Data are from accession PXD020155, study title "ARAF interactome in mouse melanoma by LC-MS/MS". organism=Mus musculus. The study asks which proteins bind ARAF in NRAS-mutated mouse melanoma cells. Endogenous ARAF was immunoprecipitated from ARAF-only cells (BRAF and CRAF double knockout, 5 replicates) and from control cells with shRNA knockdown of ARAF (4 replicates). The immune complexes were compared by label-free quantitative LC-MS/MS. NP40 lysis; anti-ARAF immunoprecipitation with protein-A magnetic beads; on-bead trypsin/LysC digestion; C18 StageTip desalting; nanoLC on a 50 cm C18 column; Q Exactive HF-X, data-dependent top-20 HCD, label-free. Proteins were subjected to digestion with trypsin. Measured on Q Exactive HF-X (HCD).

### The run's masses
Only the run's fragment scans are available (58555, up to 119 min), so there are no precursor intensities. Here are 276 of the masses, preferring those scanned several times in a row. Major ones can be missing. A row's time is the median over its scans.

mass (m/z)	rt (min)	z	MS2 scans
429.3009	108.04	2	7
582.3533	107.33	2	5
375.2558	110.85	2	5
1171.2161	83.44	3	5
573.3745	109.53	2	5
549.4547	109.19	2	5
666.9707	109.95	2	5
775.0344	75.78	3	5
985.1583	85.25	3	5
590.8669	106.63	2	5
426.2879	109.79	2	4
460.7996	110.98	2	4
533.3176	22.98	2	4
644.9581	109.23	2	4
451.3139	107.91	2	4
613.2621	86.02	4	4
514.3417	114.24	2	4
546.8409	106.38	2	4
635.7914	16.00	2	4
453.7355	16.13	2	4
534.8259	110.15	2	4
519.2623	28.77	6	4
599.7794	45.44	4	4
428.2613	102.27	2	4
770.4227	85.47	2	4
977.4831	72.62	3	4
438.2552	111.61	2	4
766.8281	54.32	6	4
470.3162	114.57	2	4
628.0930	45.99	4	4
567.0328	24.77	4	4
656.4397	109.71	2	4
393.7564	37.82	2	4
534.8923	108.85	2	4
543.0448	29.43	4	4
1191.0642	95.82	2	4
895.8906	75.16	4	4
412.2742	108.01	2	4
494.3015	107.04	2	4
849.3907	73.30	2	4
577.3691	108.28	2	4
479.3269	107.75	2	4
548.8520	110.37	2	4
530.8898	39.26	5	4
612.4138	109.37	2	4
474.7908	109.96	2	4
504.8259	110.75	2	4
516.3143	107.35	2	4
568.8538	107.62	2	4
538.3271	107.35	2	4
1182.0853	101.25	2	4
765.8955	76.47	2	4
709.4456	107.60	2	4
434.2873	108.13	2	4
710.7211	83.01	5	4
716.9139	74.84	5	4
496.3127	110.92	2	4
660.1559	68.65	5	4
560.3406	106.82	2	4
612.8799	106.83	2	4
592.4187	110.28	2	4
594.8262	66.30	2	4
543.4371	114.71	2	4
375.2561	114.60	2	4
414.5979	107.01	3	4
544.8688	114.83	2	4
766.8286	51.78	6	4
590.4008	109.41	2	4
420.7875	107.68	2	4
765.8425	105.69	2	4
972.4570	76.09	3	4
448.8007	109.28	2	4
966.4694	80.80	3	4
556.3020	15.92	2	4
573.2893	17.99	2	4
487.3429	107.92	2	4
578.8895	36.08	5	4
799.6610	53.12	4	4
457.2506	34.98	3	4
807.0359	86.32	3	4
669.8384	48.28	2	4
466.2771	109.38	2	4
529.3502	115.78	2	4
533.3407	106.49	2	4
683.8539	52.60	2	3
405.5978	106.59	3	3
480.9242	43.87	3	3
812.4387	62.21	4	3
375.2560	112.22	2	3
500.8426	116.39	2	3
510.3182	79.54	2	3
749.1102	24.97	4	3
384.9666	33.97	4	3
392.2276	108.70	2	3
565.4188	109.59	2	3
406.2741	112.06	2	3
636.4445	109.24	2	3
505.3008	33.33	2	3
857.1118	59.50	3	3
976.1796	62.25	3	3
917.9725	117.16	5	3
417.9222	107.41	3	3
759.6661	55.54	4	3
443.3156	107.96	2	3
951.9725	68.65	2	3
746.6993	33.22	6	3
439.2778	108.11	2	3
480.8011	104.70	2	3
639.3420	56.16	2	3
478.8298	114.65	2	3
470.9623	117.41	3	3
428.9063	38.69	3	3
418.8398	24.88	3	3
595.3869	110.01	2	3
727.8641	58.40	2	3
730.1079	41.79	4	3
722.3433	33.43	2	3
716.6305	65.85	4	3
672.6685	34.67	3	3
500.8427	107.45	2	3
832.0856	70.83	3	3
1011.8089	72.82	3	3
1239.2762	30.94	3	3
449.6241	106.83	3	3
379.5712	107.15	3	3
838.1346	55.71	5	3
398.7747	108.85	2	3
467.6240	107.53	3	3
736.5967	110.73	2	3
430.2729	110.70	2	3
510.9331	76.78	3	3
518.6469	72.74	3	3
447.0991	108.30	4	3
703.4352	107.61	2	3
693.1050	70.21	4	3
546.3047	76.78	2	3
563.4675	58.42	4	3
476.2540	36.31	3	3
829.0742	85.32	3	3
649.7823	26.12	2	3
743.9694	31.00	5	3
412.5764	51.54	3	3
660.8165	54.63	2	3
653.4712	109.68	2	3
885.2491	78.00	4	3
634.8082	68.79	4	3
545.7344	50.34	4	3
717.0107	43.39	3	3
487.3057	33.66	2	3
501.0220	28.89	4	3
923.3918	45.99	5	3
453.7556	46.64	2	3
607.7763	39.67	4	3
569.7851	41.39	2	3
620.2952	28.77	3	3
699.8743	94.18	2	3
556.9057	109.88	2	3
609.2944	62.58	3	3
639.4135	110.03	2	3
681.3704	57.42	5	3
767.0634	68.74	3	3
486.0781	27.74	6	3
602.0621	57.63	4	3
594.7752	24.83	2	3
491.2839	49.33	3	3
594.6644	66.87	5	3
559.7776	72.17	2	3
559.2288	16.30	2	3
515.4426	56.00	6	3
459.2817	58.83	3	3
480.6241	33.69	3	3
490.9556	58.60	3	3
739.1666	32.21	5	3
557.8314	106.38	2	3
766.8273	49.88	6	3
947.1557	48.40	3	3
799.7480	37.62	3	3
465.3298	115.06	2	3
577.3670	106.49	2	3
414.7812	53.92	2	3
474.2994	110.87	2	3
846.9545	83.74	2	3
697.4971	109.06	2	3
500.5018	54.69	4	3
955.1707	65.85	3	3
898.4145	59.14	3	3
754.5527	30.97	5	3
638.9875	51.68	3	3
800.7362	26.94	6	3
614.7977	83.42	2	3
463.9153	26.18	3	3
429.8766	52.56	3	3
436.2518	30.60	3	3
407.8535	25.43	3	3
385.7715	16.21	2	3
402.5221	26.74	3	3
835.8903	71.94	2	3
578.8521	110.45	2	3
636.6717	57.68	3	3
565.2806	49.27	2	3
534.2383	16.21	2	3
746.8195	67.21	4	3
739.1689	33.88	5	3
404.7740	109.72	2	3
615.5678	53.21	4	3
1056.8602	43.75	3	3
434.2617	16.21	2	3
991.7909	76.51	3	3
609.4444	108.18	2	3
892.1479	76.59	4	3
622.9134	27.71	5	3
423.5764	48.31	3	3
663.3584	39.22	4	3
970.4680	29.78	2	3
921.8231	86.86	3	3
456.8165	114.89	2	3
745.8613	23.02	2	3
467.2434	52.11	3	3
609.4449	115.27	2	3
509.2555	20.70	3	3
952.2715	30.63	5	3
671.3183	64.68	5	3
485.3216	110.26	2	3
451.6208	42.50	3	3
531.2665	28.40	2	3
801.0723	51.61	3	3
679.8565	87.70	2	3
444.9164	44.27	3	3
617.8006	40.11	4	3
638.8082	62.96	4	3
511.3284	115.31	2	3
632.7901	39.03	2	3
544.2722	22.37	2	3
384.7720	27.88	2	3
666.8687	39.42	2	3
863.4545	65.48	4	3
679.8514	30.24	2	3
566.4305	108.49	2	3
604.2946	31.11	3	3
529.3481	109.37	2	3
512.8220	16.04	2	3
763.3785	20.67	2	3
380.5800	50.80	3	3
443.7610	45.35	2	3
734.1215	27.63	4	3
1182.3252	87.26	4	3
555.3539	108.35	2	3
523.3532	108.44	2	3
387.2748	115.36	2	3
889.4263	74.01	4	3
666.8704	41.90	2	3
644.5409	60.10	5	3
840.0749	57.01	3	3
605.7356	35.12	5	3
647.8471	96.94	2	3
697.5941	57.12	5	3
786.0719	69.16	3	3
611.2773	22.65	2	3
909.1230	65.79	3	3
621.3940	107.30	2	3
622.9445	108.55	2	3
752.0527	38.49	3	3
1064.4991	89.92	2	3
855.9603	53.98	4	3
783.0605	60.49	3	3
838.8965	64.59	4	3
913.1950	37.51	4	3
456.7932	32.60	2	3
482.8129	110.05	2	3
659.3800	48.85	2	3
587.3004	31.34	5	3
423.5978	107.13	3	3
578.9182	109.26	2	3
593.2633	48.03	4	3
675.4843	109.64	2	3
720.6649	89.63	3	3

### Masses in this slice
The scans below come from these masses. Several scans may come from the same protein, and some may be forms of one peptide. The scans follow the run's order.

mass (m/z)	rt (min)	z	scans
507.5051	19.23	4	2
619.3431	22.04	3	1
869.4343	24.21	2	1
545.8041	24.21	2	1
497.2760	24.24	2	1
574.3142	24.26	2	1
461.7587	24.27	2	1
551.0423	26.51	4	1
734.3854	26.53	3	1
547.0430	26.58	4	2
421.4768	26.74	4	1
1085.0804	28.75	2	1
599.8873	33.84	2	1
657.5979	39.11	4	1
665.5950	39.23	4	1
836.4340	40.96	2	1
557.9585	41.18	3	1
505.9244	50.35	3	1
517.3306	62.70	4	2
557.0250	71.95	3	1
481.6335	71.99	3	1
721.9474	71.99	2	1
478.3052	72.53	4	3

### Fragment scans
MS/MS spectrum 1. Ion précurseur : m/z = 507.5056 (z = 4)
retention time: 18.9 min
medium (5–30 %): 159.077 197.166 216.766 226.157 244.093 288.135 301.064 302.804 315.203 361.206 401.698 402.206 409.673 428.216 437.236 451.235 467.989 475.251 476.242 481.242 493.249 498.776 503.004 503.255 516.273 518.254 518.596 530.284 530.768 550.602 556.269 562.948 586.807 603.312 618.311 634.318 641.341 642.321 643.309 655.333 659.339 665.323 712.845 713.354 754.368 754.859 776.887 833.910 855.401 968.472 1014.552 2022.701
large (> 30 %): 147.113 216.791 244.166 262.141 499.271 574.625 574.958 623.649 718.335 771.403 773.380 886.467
Assignment: GTFSHRHHVLHDQNVDK, 0.99
Matched peaks: 147.113 (y1), 159.077 (b2), 262.141 (y2), 288.135 (b3-H2O), 361.206 (y3), 402.206 (y10+++), 467.989 (y15++++), 475.251 (y4), 493.249 (y16++++), 503.004 (parent-H2O++++), 503.255 (parent-NH3++++), 518.254 (b13+++), 556.269 (b14+++), 574.625 (y14+++), 574.958 (y14+++ M+1), 586.807 (b10++), 603.312 (y5), 623.649 (y15+++), 655.333 (b11++), 712.845 (b12++), 718.335 (y6), 776.887 (b13++), 833.910 (b14++), 855.401 (y7), 968.472 (y8)
Likely interfering peptide: KLNESQAPK, 2+, precursor 507.78. Ions: 244.166 (y2), 315.203 (y3), 659.339 (y6), 771.403 (b7), 773.380 (y7), 886.467 (y8)

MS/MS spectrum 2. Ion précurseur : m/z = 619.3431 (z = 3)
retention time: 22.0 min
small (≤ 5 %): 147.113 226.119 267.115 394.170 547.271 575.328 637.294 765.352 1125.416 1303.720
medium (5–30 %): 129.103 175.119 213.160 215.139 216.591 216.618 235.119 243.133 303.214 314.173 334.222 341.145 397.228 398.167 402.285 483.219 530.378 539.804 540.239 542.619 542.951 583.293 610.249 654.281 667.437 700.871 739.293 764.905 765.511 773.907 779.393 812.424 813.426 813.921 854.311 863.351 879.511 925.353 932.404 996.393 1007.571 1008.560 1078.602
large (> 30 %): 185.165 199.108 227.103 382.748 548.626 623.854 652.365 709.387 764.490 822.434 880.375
Assignment: VIPENGPAAQDPHKVKR, 0.99
Matched peaks: 175.119 (y1), 185.165 (a2), 199.108 (int(PE-CO)), 213.160 (b2), 226.119 (int(GPA)), 227.103 (int(PE)), 235.119 (int(PH)), 303.214 (y2), 334.222 (y5++), 341.145 (int(PEN)), 382.748 (y6++), 398.167 (int(PENG)), 402.285 (y3), 483.219 (int(PAAQD)), 530.378 (y4), 539.804 (y9++), 548.626 (y15+++), 575.328 (y10++), 623.854 (y11++), 652.365 (y12++), 667.437 (y5), 700.871 (y13-NH3++), 709.387 (y13++), 764.490 (y6), 764.905 (y14-H2O++), 773.907 (y14++), 813.426 (y15-H2O++), 813.921 (y15-NH3++), 822.434 (y15++), 879.511 (y7), 1007.571 (y8), 1078.602 (y9), 1303.720 (y12)

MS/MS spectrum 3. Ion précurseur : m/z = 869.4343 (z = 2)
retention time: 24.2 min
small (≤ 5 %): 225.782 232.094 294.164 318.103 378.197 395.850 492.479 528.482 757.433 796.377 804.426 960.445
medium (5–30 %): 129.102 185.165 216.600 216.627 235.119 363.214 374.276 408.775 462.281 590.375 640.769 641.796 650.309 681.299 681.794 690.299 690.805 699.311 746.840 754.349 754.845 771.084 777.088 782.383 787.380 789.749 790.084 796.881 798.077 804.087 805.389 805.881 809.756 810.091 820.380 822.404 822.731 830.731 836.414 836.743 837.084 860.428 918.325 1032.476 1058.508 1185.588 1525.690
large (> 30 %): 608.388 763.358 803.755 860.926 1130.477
Compared with scan 2, the neutral mass is about 118.15 Da lighter. Shifted by that mass, divided by the ion's charge: that scan's y9 to 960.445 (y8 here), y12 to 1185.588 (y11 here), y13++ to 650.309 (y12++ here), y15++ to 763.358 (y14++ here).
Assignment: VIPENGPAAQDPHKVK with a calcium ion in place of two protons (+37.947 Da); the site is not settled, 0.90
Matched peaks: 129.102 (y1-H2O), 185.165 (a2), 235.119 (int(PH)), 363.214 (int(PHK)), 374.276 (y3), 462.281 (int(PHKV)), 608.388 (y5), 641.796 (y12-NH3++), 650.309 (y12++), 746.840 (b14++), 754.349 (y14-H2O++), 754.845 (y14-NH3++), 763.358 (y14++), 787.380 (b15-H2O++), 796.377 (b15++), 796.881 (b15++ M+1), 860.428 (parent-H2O++), 860.926 (parent-NH3++), 960.445 (y8), 1130.477 (b11), 1185.588 (y11), 1525.690 (y14)

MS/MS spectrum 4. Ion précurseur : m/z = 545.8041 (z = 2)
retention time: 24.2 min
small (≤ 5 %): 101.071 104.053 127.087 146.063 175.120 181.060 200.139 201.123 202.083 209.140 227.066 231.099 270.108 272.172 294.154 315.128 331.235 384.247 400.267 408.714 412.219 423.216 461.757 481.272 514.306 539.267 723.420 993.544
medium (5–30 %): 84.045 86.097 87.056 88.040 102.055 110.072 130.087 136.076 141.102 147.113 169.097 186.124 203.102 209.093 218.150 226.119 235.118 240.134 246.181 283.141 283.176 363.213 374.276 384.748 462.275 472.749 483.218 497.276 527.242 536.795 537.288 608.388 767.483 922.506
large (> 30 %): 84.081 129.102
Compared with scan 3, this peptide measures about 647.26 Da lighter. Recurring here: scan 3's y3 and y5. Moved by the same mass, divided by the ion's charge: that scan's b11 to 483.218 (b5 here), b14++ to 423.216 (b8++ here), b15++ to 472.749 (b9++ here).
Assignment: PAAQDPHKVK, 0.99
Matched peaks: 84.045 (immonium Q-NH3), 84.081 (immonium K-NH3), 88.040 (immonium D), 101.071 (immonium Q), 110.072 (immonium H), 129.102 (y1-H2O), 130.087 (y1-NH3), 141.102 (a2), 147.113 (y1), 169.097 (b2), 240.134 (b3), 246.181 (y2), 315.128 (int(AQD)), 363.213 (int(PHK)), 374.276 (y3), 423.216 (b8++), 461.757 (y8++), 472.749 (b9++), 483.218 (b5), 497.276 (y9++), 536.795 (parent-H2O++), 537.288 (parent-NH3++), 608.388 (y5), 723.420 (y6), 922.506 (y8), 993.544 (y9)

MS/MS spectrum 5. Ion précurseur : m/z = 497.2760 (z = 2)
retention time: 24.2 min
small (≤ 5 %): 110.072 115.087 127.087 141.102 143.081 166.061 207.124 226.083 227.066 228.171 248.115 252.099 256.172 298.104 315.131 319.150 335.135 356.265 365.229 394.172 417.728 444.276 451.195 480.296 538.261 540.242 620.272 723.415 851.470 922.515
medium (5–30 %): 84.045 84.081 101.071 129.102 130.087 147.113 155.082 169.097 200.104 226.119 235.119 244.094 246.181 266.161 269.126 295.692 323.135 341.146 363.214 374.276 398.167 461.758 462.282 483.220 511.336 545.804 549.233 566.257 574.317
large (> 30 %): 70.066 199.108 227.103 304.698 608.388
Compared with scan 4, the neutral mass is about 97.06 Da lighter. The peaks in common include that scan's y1, y2, y3, y5, y6, y8 and y8++. Moved by the same mass: that scan's b3 to 143.081 (b2 here).
Assignment: AAQDPHKVK, 0.99
Matched peaks: 70.066 (immonium P), 84.045 (immonium Q-NH3), 84.081 (immonium K-NH3), 101.071 (immonium Q), 110.072 (immonium H), 115.087 (a2), 129.102 (y1-H2O), 130.087 (y1-NH3), 143.081 (b2), 147.113 (y1), 200.104 (int(AQ)), 207.124 (int(PH-CO)), 228.171 (y2-H2O), 235.119 (int(PH)), 244.094 (int(QD)), 246.181 (y2), 256.172 (y4++), 266.161 (int(HK)), 304.698 (y5++), 315.131 (int(AQD)), 341.146 (int(QDP)), 356.265 (y3-H2O), 363.214 (int(PHK)), 365.229 (int(HKV)), 374.276 (y3), 417.728 (y7-NH3++), 461.758 (y8++), 462.282 (int(PHKV)), 483.220 (b5), 511.336 (y4), 608.388 (y5), 723.415 (y6), 851.470 (y7), 922.515 (y8)

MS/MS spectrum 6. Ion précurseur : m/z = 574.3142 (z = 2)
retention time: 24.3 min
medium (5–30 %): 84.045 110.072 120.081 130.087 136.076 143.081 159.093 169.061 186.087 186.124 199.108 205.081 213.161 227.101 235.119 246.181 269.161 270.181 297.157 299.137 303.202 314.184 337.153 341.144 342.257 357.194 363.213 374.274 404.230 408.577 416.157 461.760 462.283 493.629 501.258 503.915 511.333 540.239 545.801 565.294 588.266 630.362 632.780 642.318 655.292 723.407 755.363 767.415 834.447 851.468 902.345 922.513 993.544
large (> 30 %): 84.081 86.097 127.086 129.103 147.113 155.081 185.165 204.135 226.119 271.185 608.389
Compared with scan 4, the neutral mass is about 57.02 Da heavier. The peaks in common include scan 4's y1, y2, y3, y5, y6, y8, y8++ and y9. Moved by the same mass, divided by the ion's charge: that scan's b2 to 226.119 (b3 here), b3 to 297.157 (b4 here), b5 to 540.239 (b6 here), b9++ to 501.258 (b10++ here).
Assignment: GPAAQDPHKVK, 0.99
Matched peaks: 84.045 (immonium Q-NH3), 84.081 (immonium K-NH3), 110.072 (immonium H), 127.086 (a2), 129.103 (y1-H2O), 130.087 (y1-NH3), 147.113 (y1), 155.081 (b2), 226.119 (b3), 246.181 (y2), 269.161 (a4), 297.157 (b4), 341.144 (int(QDP)), 363.213 (int(PHK)), 374.274 (y3), 461.760 (y8++), 462.283 (int(PHKV)), 501.258 (b10++), 511.333 (y4), 540.239 (b6), 545.801 (y10++), 608.389 (y5), 723.407 (y6), 834.447 (y7-NH3), 851.468 (y7), 922.513 (y8), 993.544 (y9)

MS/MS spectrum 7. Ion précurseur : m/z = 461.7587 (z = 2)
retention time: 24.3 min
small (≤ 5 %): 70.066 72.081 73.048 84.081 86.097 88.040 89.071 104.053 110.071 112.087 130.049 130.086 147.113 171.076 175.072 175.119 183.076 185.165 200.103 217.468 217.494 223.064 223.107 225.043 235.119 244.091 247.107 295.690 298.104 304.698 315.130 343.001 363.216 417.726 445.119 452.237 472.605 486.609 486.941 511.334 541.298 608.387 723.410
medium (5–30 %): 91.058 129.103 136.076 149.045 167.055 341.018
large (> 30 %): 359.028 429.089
Compared with scan 5, this peptide measures about 71.03 Da lighter. Recurring here: that scan's y1, y4, y5, y5++ and y6.
Assignment: AQDPHKVK, 0.60 / anything else, 0.40
Matched peaks: 70.066 (immonium P), 72.081 (immonium V), 84.081 (immonium K-NH3), 88.040 (immonium D), 110.071 (immonium H), 129.103 (y1-H2O), 130.086 (y1-NH3), 147.113 (y1), 183.076 (b2-NH3), 200.103 (b2), 298.104 (b3-NH3), 304.698 (y5++), 315.130 (b3), 417.726 (y7-NH3++), 511.334 (y4), 608.387 (y5), 723.410 (y6)

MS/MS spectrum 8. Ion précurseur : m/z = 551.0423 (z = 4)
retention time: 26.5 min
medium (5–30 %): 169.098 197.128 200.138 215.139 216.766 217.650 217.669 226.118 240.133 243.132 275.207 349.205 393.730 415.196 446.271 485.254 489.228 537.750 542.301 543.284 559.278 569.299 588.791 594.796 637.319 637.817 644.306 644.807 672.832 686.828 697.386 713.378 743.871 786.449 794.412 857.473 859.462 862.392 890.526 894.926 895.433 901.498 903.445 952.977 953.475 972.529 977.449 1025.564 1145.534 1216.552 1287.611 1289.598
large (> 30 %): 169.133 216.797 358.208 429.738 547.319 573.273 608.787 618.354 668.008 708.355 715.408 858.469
Assignment: AKPVW(+31.99)YAGRDPAAAPATGNKK, 0.90
Matched peaks: 169.098 (int(PA)), 169.133 (int(PV-CO)), 197.128 (int(PV)), 200.138 (b2), 240.133 (int(PAA)), 275.207 (y2), 349.205 (y7-H2O++), 358.208 (y7++), 393.730 (y8++), 415.196 (int(PVW(+31.99))), 446.271 (y4), 547.319 (y5), 569.299 (int(PATGNK)), 588.791 (b10++), 618.354 (y6), 637.319 (b11++), 637.817 (b11++ M+1), 668.008 (y19+++), 672.832 (b12++), 708.355 (b13++), 715.408 (y7), 743.871 (b14++), 786.449 (y8), 794.412 (y16++), 857.473 (y9), 894.926 (y17-NH3++), 895.433 (y17-NH3++ M+1), 903.445 (y17++), 952.977 (y18++), 953.475 (y18++ M+1), 1025.564 (y11)

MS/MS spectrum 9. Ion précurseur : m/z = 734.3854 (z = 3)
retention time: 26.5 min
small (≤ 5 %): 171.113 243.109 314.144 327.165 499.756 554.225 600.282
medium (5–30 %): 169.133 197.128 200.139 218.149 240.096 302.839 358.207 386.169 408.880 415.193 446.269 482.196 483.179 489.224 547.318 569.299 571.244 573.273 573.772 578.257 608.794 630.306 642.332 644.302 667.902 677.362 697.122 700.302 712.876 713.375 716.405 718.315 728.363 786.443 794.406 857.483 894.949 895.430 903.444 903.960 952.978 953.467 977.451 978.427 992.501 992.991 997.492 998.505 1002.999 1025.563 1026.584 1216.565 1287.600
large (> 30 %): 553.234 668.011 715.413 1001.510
Same neutral mass as scan 8, in a different charge state and at about the same time. Shared peaks include that scan's y7++, y8, y9, y11, y16++, y17++, y18++ and y19+++.
Assignment: AKPVW(+31.99)YAGRDPAAAPATGNKK, 0.90
Matched peaks: 200.139 (b2), 327.165 (int(PATG)), 358.207 (y7++), 415.193 (int(PVW(+31.99))), 446.269 (y4), 547.318 (y5), 569.299 (int(PATGNK)), 578.257 (int(PVW(+31.99)Y)), 668.011 (y19+++), 677.362 (y14++), 712.876 (y15++), 713.375 (y15++ M+1), 715.413 (y7), 786.443 (y8), 794.406 (y16++), 857.483 (y9), 903.444 (y17++), 952.978 (y18++), 992.501 (y19-H2O++), 992.991 (y19-NH3++), 1001.510 (y19++), 1025.563 (y11)

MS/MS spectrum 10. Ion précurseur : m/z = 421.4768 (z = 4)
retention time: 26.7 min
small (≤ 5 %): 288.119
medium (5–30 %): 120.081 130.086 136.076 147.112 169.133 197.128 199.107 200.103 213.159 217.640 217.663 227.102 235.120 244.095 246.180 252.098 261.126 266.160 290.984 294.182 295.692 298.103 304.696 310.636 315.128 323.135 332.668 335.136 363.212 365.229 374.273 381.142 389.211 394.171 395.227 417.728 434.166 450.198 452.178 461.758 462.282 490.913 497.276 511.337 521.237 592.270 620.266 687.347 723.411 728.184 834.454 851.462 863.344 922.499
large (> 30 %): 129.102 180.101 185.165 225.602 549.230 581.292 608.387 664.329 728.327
Relative to scan 2, the neutral mass is about 173.13 Da lighter. The peaks in common include that scan's b2. Moved by the same mass, divided by the ion's charge: that scan's y14++ to 687.347 (y13++ here), y15+++ to 490.913 (y14+++ here).
Assignment: VIPEN(-17.03)GPAAQDPHKVK, 0.70 / anything else, 0.30
Matched peaks: 129.102 (y1-H2O), 130.086 (y1-NH3), 147.112 (y1), 185.165 (a2), 213.159 (b2), 246.180 (y2), 252.098 (int(N(-17.03)GP)), 304.696 (y5++), 315.128 (int(AQD)), 323.135 (int(N(-17.03)GPA)), 363.212 (int(PHK)), 365.229 (int(HKV)), 374.273 (y3), 381.142 (int(PEN(-17.03)G)), 417.728 (y7-NH3++), 461.758 (y8++), 462.282 (int(PHKV)), 490.913 (y14+++), 497.276 (y9++), 511.337 (y4), 549.230 (int(PEN(-17.03)GPA)), 608.387 (y5), 687.347 (y13++), 723.411 (y6), 834.454 (y7-NH3), 851.462 (y7), 922.499 (y8)

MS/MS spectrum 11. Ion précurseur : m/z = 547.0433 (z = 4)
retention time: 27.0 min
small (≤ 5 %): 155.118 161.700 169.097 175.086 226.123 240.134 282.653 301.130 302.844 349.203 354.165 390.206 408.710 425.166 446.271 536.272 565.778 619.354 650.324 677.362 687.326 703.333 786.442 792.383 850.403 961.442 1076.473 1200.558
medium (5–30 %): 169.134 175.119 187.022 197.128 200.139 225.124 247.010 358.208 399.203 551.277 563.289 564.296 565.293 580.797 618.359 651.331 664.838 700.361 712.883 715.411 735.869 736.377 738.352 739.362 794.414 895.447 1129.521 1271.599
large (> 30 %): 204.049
Relative to scan 9, the neutral mass is about 15.99 Da lighter. Recurring here: that scan's b2, y4, y7, y7++, y8, y14++, y15++ and y16++. Moved by the same mass, divided by the ion's charge: scan 9's y17++ to 895.447.
Assignment: AKPVW(+15.99)YAGRDPAAAPATGNKK, 0.70 / anything else, 0.30
Matched peaks: 200.139 (b2), 240.134 (int(PAA)), 349.203 (y7-H2O++), 358.208 (y7++), 399.203 (int(PVW(+15.99))), 446.271 (y4), 580.797 (b10++), 618.359 (y6), 664.838 (b12++), 677.362 (y14++), 700.361 (b13++), 712.883 (y15++), 715.411 (y7), 735.869 (b14++), 736.377 (b14++ M+1), 786.442 (y8), 794.414 (y16++), 895.447 (y17++)

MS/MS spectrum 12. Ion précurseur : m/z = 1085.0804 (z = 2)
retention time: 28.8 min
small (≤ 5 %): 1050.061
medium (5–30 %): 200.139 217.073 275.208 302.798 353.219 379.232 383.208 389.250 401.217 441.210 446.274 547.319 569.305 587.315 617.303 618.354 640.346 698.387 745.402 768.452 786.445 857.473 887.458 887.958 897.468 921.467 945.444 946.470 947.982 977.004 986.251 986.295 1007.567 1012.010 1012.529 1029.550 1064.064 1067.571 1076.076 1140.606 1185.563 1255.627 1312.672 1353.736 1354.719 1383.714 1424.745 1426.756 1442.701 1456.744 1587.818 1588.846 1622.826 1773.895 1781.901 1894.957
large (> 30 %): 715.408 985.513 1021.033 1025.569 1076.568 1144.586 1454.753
Compared with scan 9, the neutral mass is about 31.99 Da lighter. The peaks in common include scan 9's b2, y4, y5, y7, y8, y9 and y11. Shifted by that mass, divided by the ion's charge: scan 9's y17++ to 887.458, y19++ to 985.513.
Assignment: AKPVWYAGRDPAAAPATGNKK, 0.95
Matched peaks: 200.139 (b2), 275.208 (y2), 379.232 (b4-NH3), 383.208 (int(PVW)), 389.250 (y3), 441.210 (int(PATGN)), 446.274 (y4), 547.319 (y5), 569.305 (int(PATGNK)), 617.303 (int(PVWYA)), 618.354 (y6), 640.346 (y13-NH3++), 698.387 (y7-NH3), 715.408 (y7), 745.402 (b6), 786.445 (y8), 857.473 (y9), 887.458 (y17++), 887.958 (y17++ M+1), 947.982 (b19++), 977.004 (y19-NH3++), 985.513 (y19++), 1007.567 (y11-H2O), 1012.010 (b20++), 1012.529 (b9-NH3), 1025.569 (y11), 1029.550 (b9), 1076.076 (parent-H2O++), 1076.568 (parent-NH3++), 1140.606 (y12), 1144.586 (b10), 1312.672 (b12), 1353.736 (y14), 1383.714 (b13), 1424.745 (y15), 1426.756 (a14), 1454.753 (b14), 1587.818 (y16), 1622.826 (b16), 1773.895 (y17), 1894.957 (b19)

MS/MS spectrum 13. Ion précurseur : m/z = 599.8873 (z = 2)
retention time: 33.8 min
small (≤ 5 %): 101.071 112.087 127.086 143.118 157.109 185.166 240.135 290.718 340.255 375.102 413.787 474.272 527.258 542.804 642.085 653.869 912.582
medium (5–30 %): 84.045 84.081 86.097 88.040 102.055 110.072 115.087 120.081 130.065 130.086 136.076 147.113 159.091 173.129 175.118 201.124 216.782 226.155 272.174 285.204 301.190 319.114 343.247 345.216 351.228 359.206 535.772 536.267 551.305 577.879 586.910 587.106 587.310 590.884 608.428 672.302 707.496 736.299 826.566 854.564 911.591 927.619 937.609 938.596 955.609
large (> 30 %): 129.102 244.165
Assignment: RKPLIVFTPK, 0.99
Matched peaks: 84.081 (immonium K-NH3), 86.097 (immonium L/I), 112.087 (immonium R-NH3), 120.081 (immonium F), 129.102 (y1-H2O), 130.086 (y1-NH3), 147.113 (y1), 226.155 (y2-H2O), 244.165 (y2), 285.204 (b2), 345.216 (y3), 474.272 (y4-H2O), 590.884 (parent-H2O++), 608.428 (b5), 707.496 (b6), 826.566 (a7), 854.564 (b7), 927.619 (a8), 937.609 (b8-H2O), 938.596 (b8-NH3), 955.609 (b8)

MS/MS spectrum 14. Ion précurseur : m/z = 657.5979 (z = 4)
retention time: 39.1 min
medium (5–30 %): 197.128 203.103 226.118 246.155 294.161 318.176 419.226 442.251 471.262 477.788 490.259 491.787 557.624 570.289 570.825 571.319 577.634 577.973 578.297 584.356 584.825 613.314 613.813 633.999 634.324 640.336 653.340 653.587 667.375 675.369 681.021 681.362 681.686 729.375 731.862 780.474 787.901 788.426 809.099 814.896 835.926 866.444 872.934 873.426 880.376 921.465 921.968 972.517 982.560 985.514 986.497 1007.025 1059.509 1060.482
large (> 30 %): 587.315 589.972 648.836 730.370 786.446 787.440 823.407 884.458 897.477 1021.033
Assignment: TTIDRAKPVWYAGRDPAAAPATGNK, 0.99
Matched peaks: 197.128 (int(PV)), 203.103 (b2), 294.161 (b5++), 318.176 (y3), 419.226 (y4), 442.251 (b8++), 490.259 (y5), 491.787 (b9++), 570.289 (b5-NH3), 577.634 (b15+++), 577.973 (b15+++ M+1), 584.825 (b10++), 587.315 (b5), 613.314 (y13++), 613.813 (y13++ M+1), 640.336 (b6-H2O), 648.836 (y14++), 653.340 (parent-NH3++++), 653.587 (parent-NH3++++ M+1), 681.021 (b19+++), 730.370 (y15++), 786.446 (b7), 809.099 (y23+++), 814.896 (y16-NH3++), 823.407 (y16++), 872.934 (y17++), 897.477 (y10), 921.465 (y18++), 921.968 (y18++ M+1), 982.560 (b9), 985.514 (b18++), 1021.033 (b19++)

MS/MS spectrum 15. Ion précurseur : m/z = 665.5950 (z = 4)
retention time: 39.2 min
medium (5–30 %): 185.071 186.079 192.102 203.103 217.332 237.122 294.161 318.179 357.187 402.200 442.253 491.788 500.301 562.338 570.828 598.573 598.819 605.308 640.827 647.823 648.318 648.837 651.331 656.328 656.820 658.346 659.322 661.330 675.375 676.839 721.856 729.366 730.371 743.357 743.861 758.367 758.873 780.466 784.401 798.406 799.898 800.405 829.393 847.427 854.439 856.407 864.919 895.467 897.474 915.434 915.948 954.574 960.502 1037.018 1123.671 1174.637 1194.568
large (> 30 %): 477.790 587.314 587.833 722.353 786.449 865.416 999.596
Compared with scan 14, the neutral mass is about 31.99 Da heavier. The peaks in common include scan 14's b5++, b7, b8++, b9++, y3, y10, y14++ and y15++. Moved by the same mass, divided by the ion's charge: scan 14's b19++ to 1037.018.
Assignment: TTIDRAKPVW(+31.99)YAGRDPAAAPATGNK, 0.90
Matched peaks: 203.103 (b2), 237.122 (y5-NH3++), 294.161 (b5++), 318.179 (y3), 402.200 (y4-NH3), 442.253 (b8++), 491.788 (b9++), 587.314 (b5), 648.837 (y14++), 658.346 (b6), 661.330 (parent-NH3++++), 721.856 (y15-NH3++), 722.353 (y15-NH3++ M+1), 730.371 (y15++), 786.449 (b7), 800.405 (b23+++), 897.474 (y10), 1037.018 (b19++)

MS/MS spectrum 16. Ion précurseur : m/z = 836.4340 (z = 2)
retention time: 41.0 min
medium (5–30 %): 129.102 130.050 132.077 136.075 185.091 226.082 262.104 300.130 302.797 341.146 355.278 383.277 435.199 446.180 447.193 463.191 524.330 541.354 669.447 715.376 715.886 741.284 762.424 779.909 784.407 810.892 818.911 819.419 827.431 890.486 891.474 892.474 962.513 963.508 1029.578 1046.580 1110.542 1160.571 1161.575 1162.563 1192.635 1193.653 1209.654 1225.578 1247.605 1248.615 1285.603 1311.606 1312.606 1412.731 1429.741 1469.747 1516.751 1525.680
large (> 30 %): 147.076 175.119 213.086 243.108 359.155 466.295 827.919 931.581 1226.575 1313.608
Assignment: NQGYYDYVKPRLR, 0.99
Matched peaks: 136.075 (immonium Y), 175.119 (y1), 226.082 (b2-NH3), 243.108 (b2), 300.130 (b3), 435.199 (a4), 463.191 (b4), 466.295 (y7++), 524.330 (y4-NH3), 541.354 (y4), 669.447 (y5), 715.376 (y11++), 741.284 (b6), 827.431 (parent-H2O++), 827.919 (parent-NH3++), 931.581 (y7), 1029.578 (y8-NH3), 1192.635 (y9-NH3), 1209.654 (y9), 1412.731 (y11-NH3), 1429.741 (y11)

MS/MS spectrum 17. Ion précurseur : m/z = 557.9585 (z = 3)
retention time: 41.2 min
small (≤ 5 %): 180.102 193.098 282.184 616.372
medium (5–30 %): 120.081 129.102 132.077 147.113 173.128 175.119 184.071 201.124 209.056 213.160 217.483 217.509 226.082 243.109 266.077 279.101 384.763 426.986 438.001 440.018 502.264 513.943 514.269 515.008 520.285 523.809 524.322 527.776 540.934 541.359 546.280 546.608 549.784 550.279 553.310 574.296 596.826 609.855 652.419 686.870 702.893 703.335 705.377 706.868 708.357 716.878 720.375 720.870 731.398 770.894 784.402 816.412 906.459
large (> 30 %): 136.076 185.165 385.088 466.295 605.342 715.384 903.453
Same neutral mass as scan 16, at another charge and at about the same time. Recurring here: scan 16's b2, y1, y4, y7++ and y11++.
Assignment: NQGYYDYVKPRLR, 0.99
Matched peaks: 136.076 (immonium Y), 175.119 (y1), 226.082 (b2-NH3), 243.109 (b2), 384.763 (y6++), 466.295 (y7++), 523.809 (y8++), 541.359 (y4), 596.826 (y9-NH3++), 605.342 (y9++), 652.419 (y5-NH3), 686.870 (y10++), 706.868 (y11-NH3++), 715.384 (y11++), 770.894 (y12-NH3++)

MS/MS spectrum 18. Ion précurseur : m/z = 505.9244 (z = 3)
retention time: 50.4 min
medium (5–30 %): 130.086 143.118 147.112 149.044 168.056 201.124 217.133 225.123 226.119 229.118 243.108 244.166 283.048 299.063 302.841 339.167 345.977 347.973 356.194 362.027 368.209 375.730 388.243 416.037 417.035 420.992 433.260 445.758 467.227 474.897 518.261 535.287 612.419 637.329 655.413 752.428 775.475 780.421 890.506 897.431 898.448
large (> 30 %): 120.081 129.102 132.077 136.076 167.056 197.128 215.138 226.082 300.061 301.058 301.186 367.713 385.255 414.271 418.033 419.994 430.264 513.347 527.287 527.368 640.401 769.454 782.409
Against scan 16, this peptide measures about 156.10 Da lighter. The peaks in common include that scan's b2. Moved by the same mass, divided by the ion's charge: scan 16's y4 to 385.255 (y3 here), y5 to 513.347 (y4 here), y7 to 775.475 (y6 here), y7++ to 388.243 (y6++ here), y11++ to 637.329 (y10++ here).
Assignment: NQGYYDYVKPRL, 0.99
Matched peaks: 136.076 (immonium Y), 226.082 (b2-NH3), 243.108 (b2), 385.255 (y3), 388.243 (y6++), 445.758 (y7++), 513.347 (y4), 527.287 (y8++), 612.419 (y5), 637.329 (y10++), 775.475 (y6), 890.506 (y7)

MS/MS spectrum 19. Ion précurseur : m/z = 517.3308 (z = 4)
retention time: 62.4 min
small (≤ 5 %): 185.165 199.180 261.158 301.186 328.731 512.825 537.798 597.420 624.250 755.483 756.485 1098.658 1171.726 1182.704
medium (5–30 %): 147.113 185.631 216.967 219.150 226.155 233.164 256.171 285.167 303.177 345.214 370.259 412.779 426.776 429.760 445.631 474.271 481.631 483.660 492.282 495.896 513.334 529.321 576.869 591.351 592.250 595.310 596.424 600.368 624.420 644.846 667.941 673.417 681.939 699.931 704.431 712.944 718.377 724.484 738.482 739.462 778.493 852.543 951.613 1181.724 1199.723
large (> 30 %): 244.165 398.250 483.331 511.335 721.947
Against scan 13, the neutral mass is about 867.53 Da heavier. Recurring here: scan 13's y1, y2 and y3.
Assignment: RQILLPFRKPLIVFTPK, 0.99
Matched peaks: 147.113 (y1), 226.155 (y2-H2O), 244.165 (y2), 256.171 (b4++), 285.167 (b2), 345.214 (y3), 370.259 (a3), 398.250 (b3), 474.271 (y4-H2O), 481.631 (y12+++), 492.282 (y4), 511.335 (b4), 512.825 (b8++), 529.321 (int(PFRK)), 576.869 (b9++), 591.351 (y5), 596.424 (a5), 624.420 (b5), 673.417 (y11++), 681.939 (b11++), 704.431 (y6), 712.944 (y12-H2O++), 721.947 (y12++), 738.482 (b12++), 739.462 (int(PFRKPL)), 778.493 (y13++), 852.543 (b14-H2O++)

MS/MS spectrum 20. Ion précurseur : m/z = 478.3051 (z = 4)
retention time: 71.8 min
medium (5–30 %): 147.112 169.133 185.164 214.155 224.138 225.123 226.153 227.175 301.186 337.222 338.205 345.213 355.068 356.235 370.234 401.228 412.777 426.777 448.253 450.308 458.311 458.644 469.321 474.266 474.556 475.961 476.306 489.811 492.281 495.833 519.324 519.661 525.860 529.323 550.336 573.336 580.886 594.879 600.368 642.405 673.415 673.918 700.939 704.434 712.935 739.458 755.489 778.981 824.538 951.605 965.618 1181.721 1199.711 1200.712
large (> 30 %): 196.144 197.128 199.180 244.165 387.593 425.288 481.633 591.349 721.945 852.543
Against scan 19, this peptide measures about 156.10 Da lighter. Shared peaks include scan 19's y2, y3, y4, y5, y6, y11++, y12++ and y12+++.
Assignment: QILLPFRKPLIVFTPK, 0.99
Matched peaks: 147.112 (y1), 199.180 (int(IL-CO)), 214.155 (a2), 224.138 (b2-H2O), 225.123 (b2-NH3), 226.153 (y2-H2O), 227.175 (int(IL)), 244.165 (y2), 337.222 (b3-H2O), 338.205 (b3-NH3), 345.213 (y3), 401.228 (int(PFR)), 450.308 (b4-H2O), 474.266 (y4-H2O), 481.633 (y12+++), 489.811 (b8-H2O++), 492.281 (y4), 519.324 (y13+++), 519.661 (y13+++ M+1), 529.323 (int(PFRK)), 573.336 (y5-H2O), 591.349 (y5), 594.879 (b10-H2O++), 673.415 (y11++), 673.918 (y11++ M+1), 704.434 (y6), 712.935 (y12-H2O++), 721.945 (y12++), 739.458 (int(PFRKPL))

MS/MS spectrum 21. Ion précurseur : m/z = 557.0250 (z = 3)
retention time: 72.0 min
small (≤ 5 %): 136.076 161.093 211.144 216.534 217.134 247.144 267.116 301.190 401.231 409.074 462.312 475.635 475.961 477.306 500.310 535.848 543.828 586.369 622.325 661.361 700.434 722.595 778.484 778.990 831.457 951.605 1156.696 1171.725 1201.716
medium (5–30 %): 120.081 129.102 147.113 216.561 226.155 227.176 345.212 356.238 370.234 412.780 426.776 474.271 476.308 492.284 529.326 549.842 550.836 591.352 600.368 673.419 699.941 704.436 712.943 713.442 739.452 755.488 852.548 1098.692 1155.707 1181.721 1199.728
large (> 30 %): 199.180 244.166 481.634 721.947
Compared with scan 20, this peptide measures about 241.14 Da lighter. The peaks in common include that scan's y2, y3, y4, y5, y6, y11++, y12++ and y12+++.
Assignment: LLPFRKPLIVFTPK, 0.99
Matched peaks: 120.081 (immonium F), 129.102 (y1-H2O), 147.113 (y1), 199.180 (a2), 211.144 (int(LP)), 226.155 (y2-H2O), 227.176 (b2), 244.166 (y2), 247.144 (int(VF)), 345.212 (y3), 401.231 (int(PFR)), 426.776 (b7++), 474.271 (y4-H2O), 481.634 (y12+++), 492.284 (y4), 529.326 (int(PFRK)), 591.352 (y5), 673.419 (y11++), 704.436 (y6), 712.943 (y12-H2O++), 713.442 (b12++), 721.947 (y12++), 755.488 (b6), 778.484 (y13++), 778.990 (y13++ M+1), 852.548 (b7), 1181.721 (y10-NH3)

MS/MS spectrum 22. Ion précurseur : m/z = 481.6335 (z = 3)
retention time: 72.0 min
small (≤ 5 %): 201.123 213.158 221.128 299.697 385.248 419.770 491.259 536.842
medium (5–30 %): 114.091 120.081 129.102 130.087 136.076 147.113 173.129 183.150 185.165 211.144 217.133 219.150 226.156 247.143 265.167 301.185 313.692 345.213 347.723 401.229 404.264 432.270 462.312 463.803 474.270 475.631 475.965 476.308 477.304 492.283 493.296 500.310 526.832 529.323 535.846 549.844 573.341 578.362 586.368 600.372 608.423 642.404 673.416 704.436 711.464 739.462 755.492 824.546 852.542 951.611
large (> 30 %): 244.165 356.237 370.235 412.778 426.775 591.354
Against scan 21, this peptide measures about 226.17 Da lighter. Shared peaks include that scan's y1, y2, y3, y4, y5, y6 and y11++. Shifted by that mass, divided by the ion's charge: that scan's b6 to 529.323 (b4 here), b7++ to 313.692 (b5++ here).
Assignment: PFRKPLIVFTPK, 0.99
Matched peaks: 120.081 (immonium F), 129.102 (y1-H2O), 130.087 (y1-NH3), 147.113 (y1), 183.150 (int(PL-CO)), 185.165 (int(IV-CO)), 211.144 (int(PL)), 213.158 (int(IV)), 217.133 (a2), 219.150 (int(VF-CO)), 226.156 (y2-H2O), 244.165 (y2), 247.143 (int(VF)), 265.167 (b4++), 313.692 (b5++), 345.213 (y3), 370.235 (b6++), 401.229 (b3), 426.775 (b7++), 432.270 (int(FRK)), 474.270 (y4-H2O), 475.631 (parent-H2O+++), 475.965 (parent-NH3+++), 476.308 (b8++), 492.283 (y4), 529.323 (b4), 549.844 (b9++), 573.341 (y5-H2O), 591.354 (y5), 600.372 (b10++), 673.416 (y11++), 704.436 (y6), 711.464 (a6), 739.462 (b6), 824.546 (a7), 852.542 (b7), 951.611 (b8)

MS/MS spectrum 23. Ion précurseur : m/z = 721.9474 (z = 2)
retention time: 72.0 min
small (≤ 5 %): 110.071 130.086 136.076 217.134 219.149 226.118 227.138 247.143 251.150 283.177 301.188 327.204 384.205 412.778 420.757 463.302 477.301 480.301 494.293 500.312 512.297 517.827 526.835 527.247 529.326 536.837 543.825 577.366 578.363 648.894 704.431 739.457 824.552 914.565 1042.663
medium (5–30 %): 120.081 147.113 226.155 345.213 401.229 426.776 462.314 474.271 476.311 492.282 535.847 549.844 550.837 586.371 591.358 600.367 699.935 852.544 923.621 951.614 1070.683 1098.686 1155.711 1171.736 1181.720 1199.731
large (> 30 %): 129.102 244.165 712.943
The same neutral mass as scan 22, in a different charge state and at about the same time. The peaks in common include that scan's b8++, b9++, b10++, y1, y2, y3, y4 and y6.
Assignment: PFRKPLIVFTPK, 0.99
Matched peaks: 120.081 (immonium F), 129.102 (y1-H2O), 130.086 (y1-NH3), 147.113 (y1), 217.134 (a2), 219.149 (int(VF-CO)), 226.155 (y2-H2O), 227.138 (y2-NH3), 244.165 (y2), 247.143 (int(VF)), 327.204 (y3-H2O), 345.213 (y3), 384.205 (b3-NH3), 401.229 (b3), 426.776 (b7++), 474.271 (y4-H2O), 476.311 (b8++), 492.282 (y4), 512.297 (b4-NH3), 529.326 (b4), 549.844 (b9++), 600.367 (b10++), 648.894 (b11++), 704.431 (y6), 712.943 (parent-H2O++), 739.457 (b6), 824.552 (a7), 852.544 (b7), 914.565 (y8), 923.621 (a8), 951.614 (b8), 1042.663 (y9), 1070.683 (a9), 1098.686 (b9), 1171.736 (a10), 1181.720 (b10-H2O), 1199.731 (b10)

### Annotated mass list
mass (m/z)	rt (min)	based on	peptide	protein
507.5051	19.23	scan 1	GTFSHRHHVLHDQNVDK	Ogdh
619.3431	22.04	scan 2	VIPENGPAAQDPHKVKR	Ogdh
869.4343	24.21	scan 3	VIPENGPAAQDPHKVK with a calcium ion in place of two protons (+37.947 Da) (unlocalised)	Ogdh
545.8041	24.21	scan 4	PAAQDPHKVK	Ogdh
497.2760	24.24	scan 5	AAQDPHKVK	Ogdh
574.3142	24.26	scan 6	GPAAQDPHKVK	Ogdh
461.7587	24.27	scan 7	AQDPHKVK (uncertain)	Ogdh, if the peptide is right
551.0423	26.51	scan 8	AKPVW(+31.99)YAGRDPAAAPATGNKK	Ogdh
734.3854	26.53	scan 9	AKPVW(+31.99)YAGRDPAAAPATGNKK	Ogdh
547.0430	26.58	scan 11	AKPVW(+15.99)YAGRDPAAAPATGNKK (uncertain)	Ogdh, if the peptide is right
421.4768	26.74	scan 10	VIPEN(-17.03)GPAAQDPHKVK (uncertain)	Ogdh, if the peptide is right
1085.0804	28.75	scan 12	AKPVWYAGRDPAAAPATGNKK	Ogdh
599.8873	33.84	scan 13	RKPLIVFTPK	Ogdh
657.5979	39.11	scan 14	TTIDRAKPVWYAGRDPAAAPATGNK	Ogdh
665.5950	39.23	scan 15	TTIDRAKPVW(+31.99)YAGRDPAAAPATGNK	Ogdh
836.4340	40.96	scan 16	NQGYYDYVKPRLR	Ogdh
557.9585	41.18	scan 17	NQGYYDYVKPRLR	Ogdh
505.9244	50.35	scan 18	NQGYYDYVKPRL	Ogdh
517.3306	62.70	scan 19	RQILLPFRKPLIVFTPK	Ogdh
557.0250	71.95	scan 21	LLPFRKPLIVFTPK	Ogdh
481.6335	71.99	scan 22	PFRKPLIVFTPK	Ogdh
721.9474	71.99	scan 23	PFRKPLIVFTPK	Ogdh
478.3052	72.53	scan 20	QILLPFRKPLIVFTPK	Ogdh

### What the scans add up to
- Scans 1, 2, 3, 4, 5, 6, 8, 9, 12, 13, 14, 15, 16, 17, 18, 19, 20, 21, 22 and 23: 15 peptides of 2-oxoglutarate dehydrogenase complex component E1 (Ogdh, Q60597). These scans cover residues 681-697, 844-860, 884-900 and 962-1000 of its 1023 residues. Scans 7, 10 and 11 may belong here too.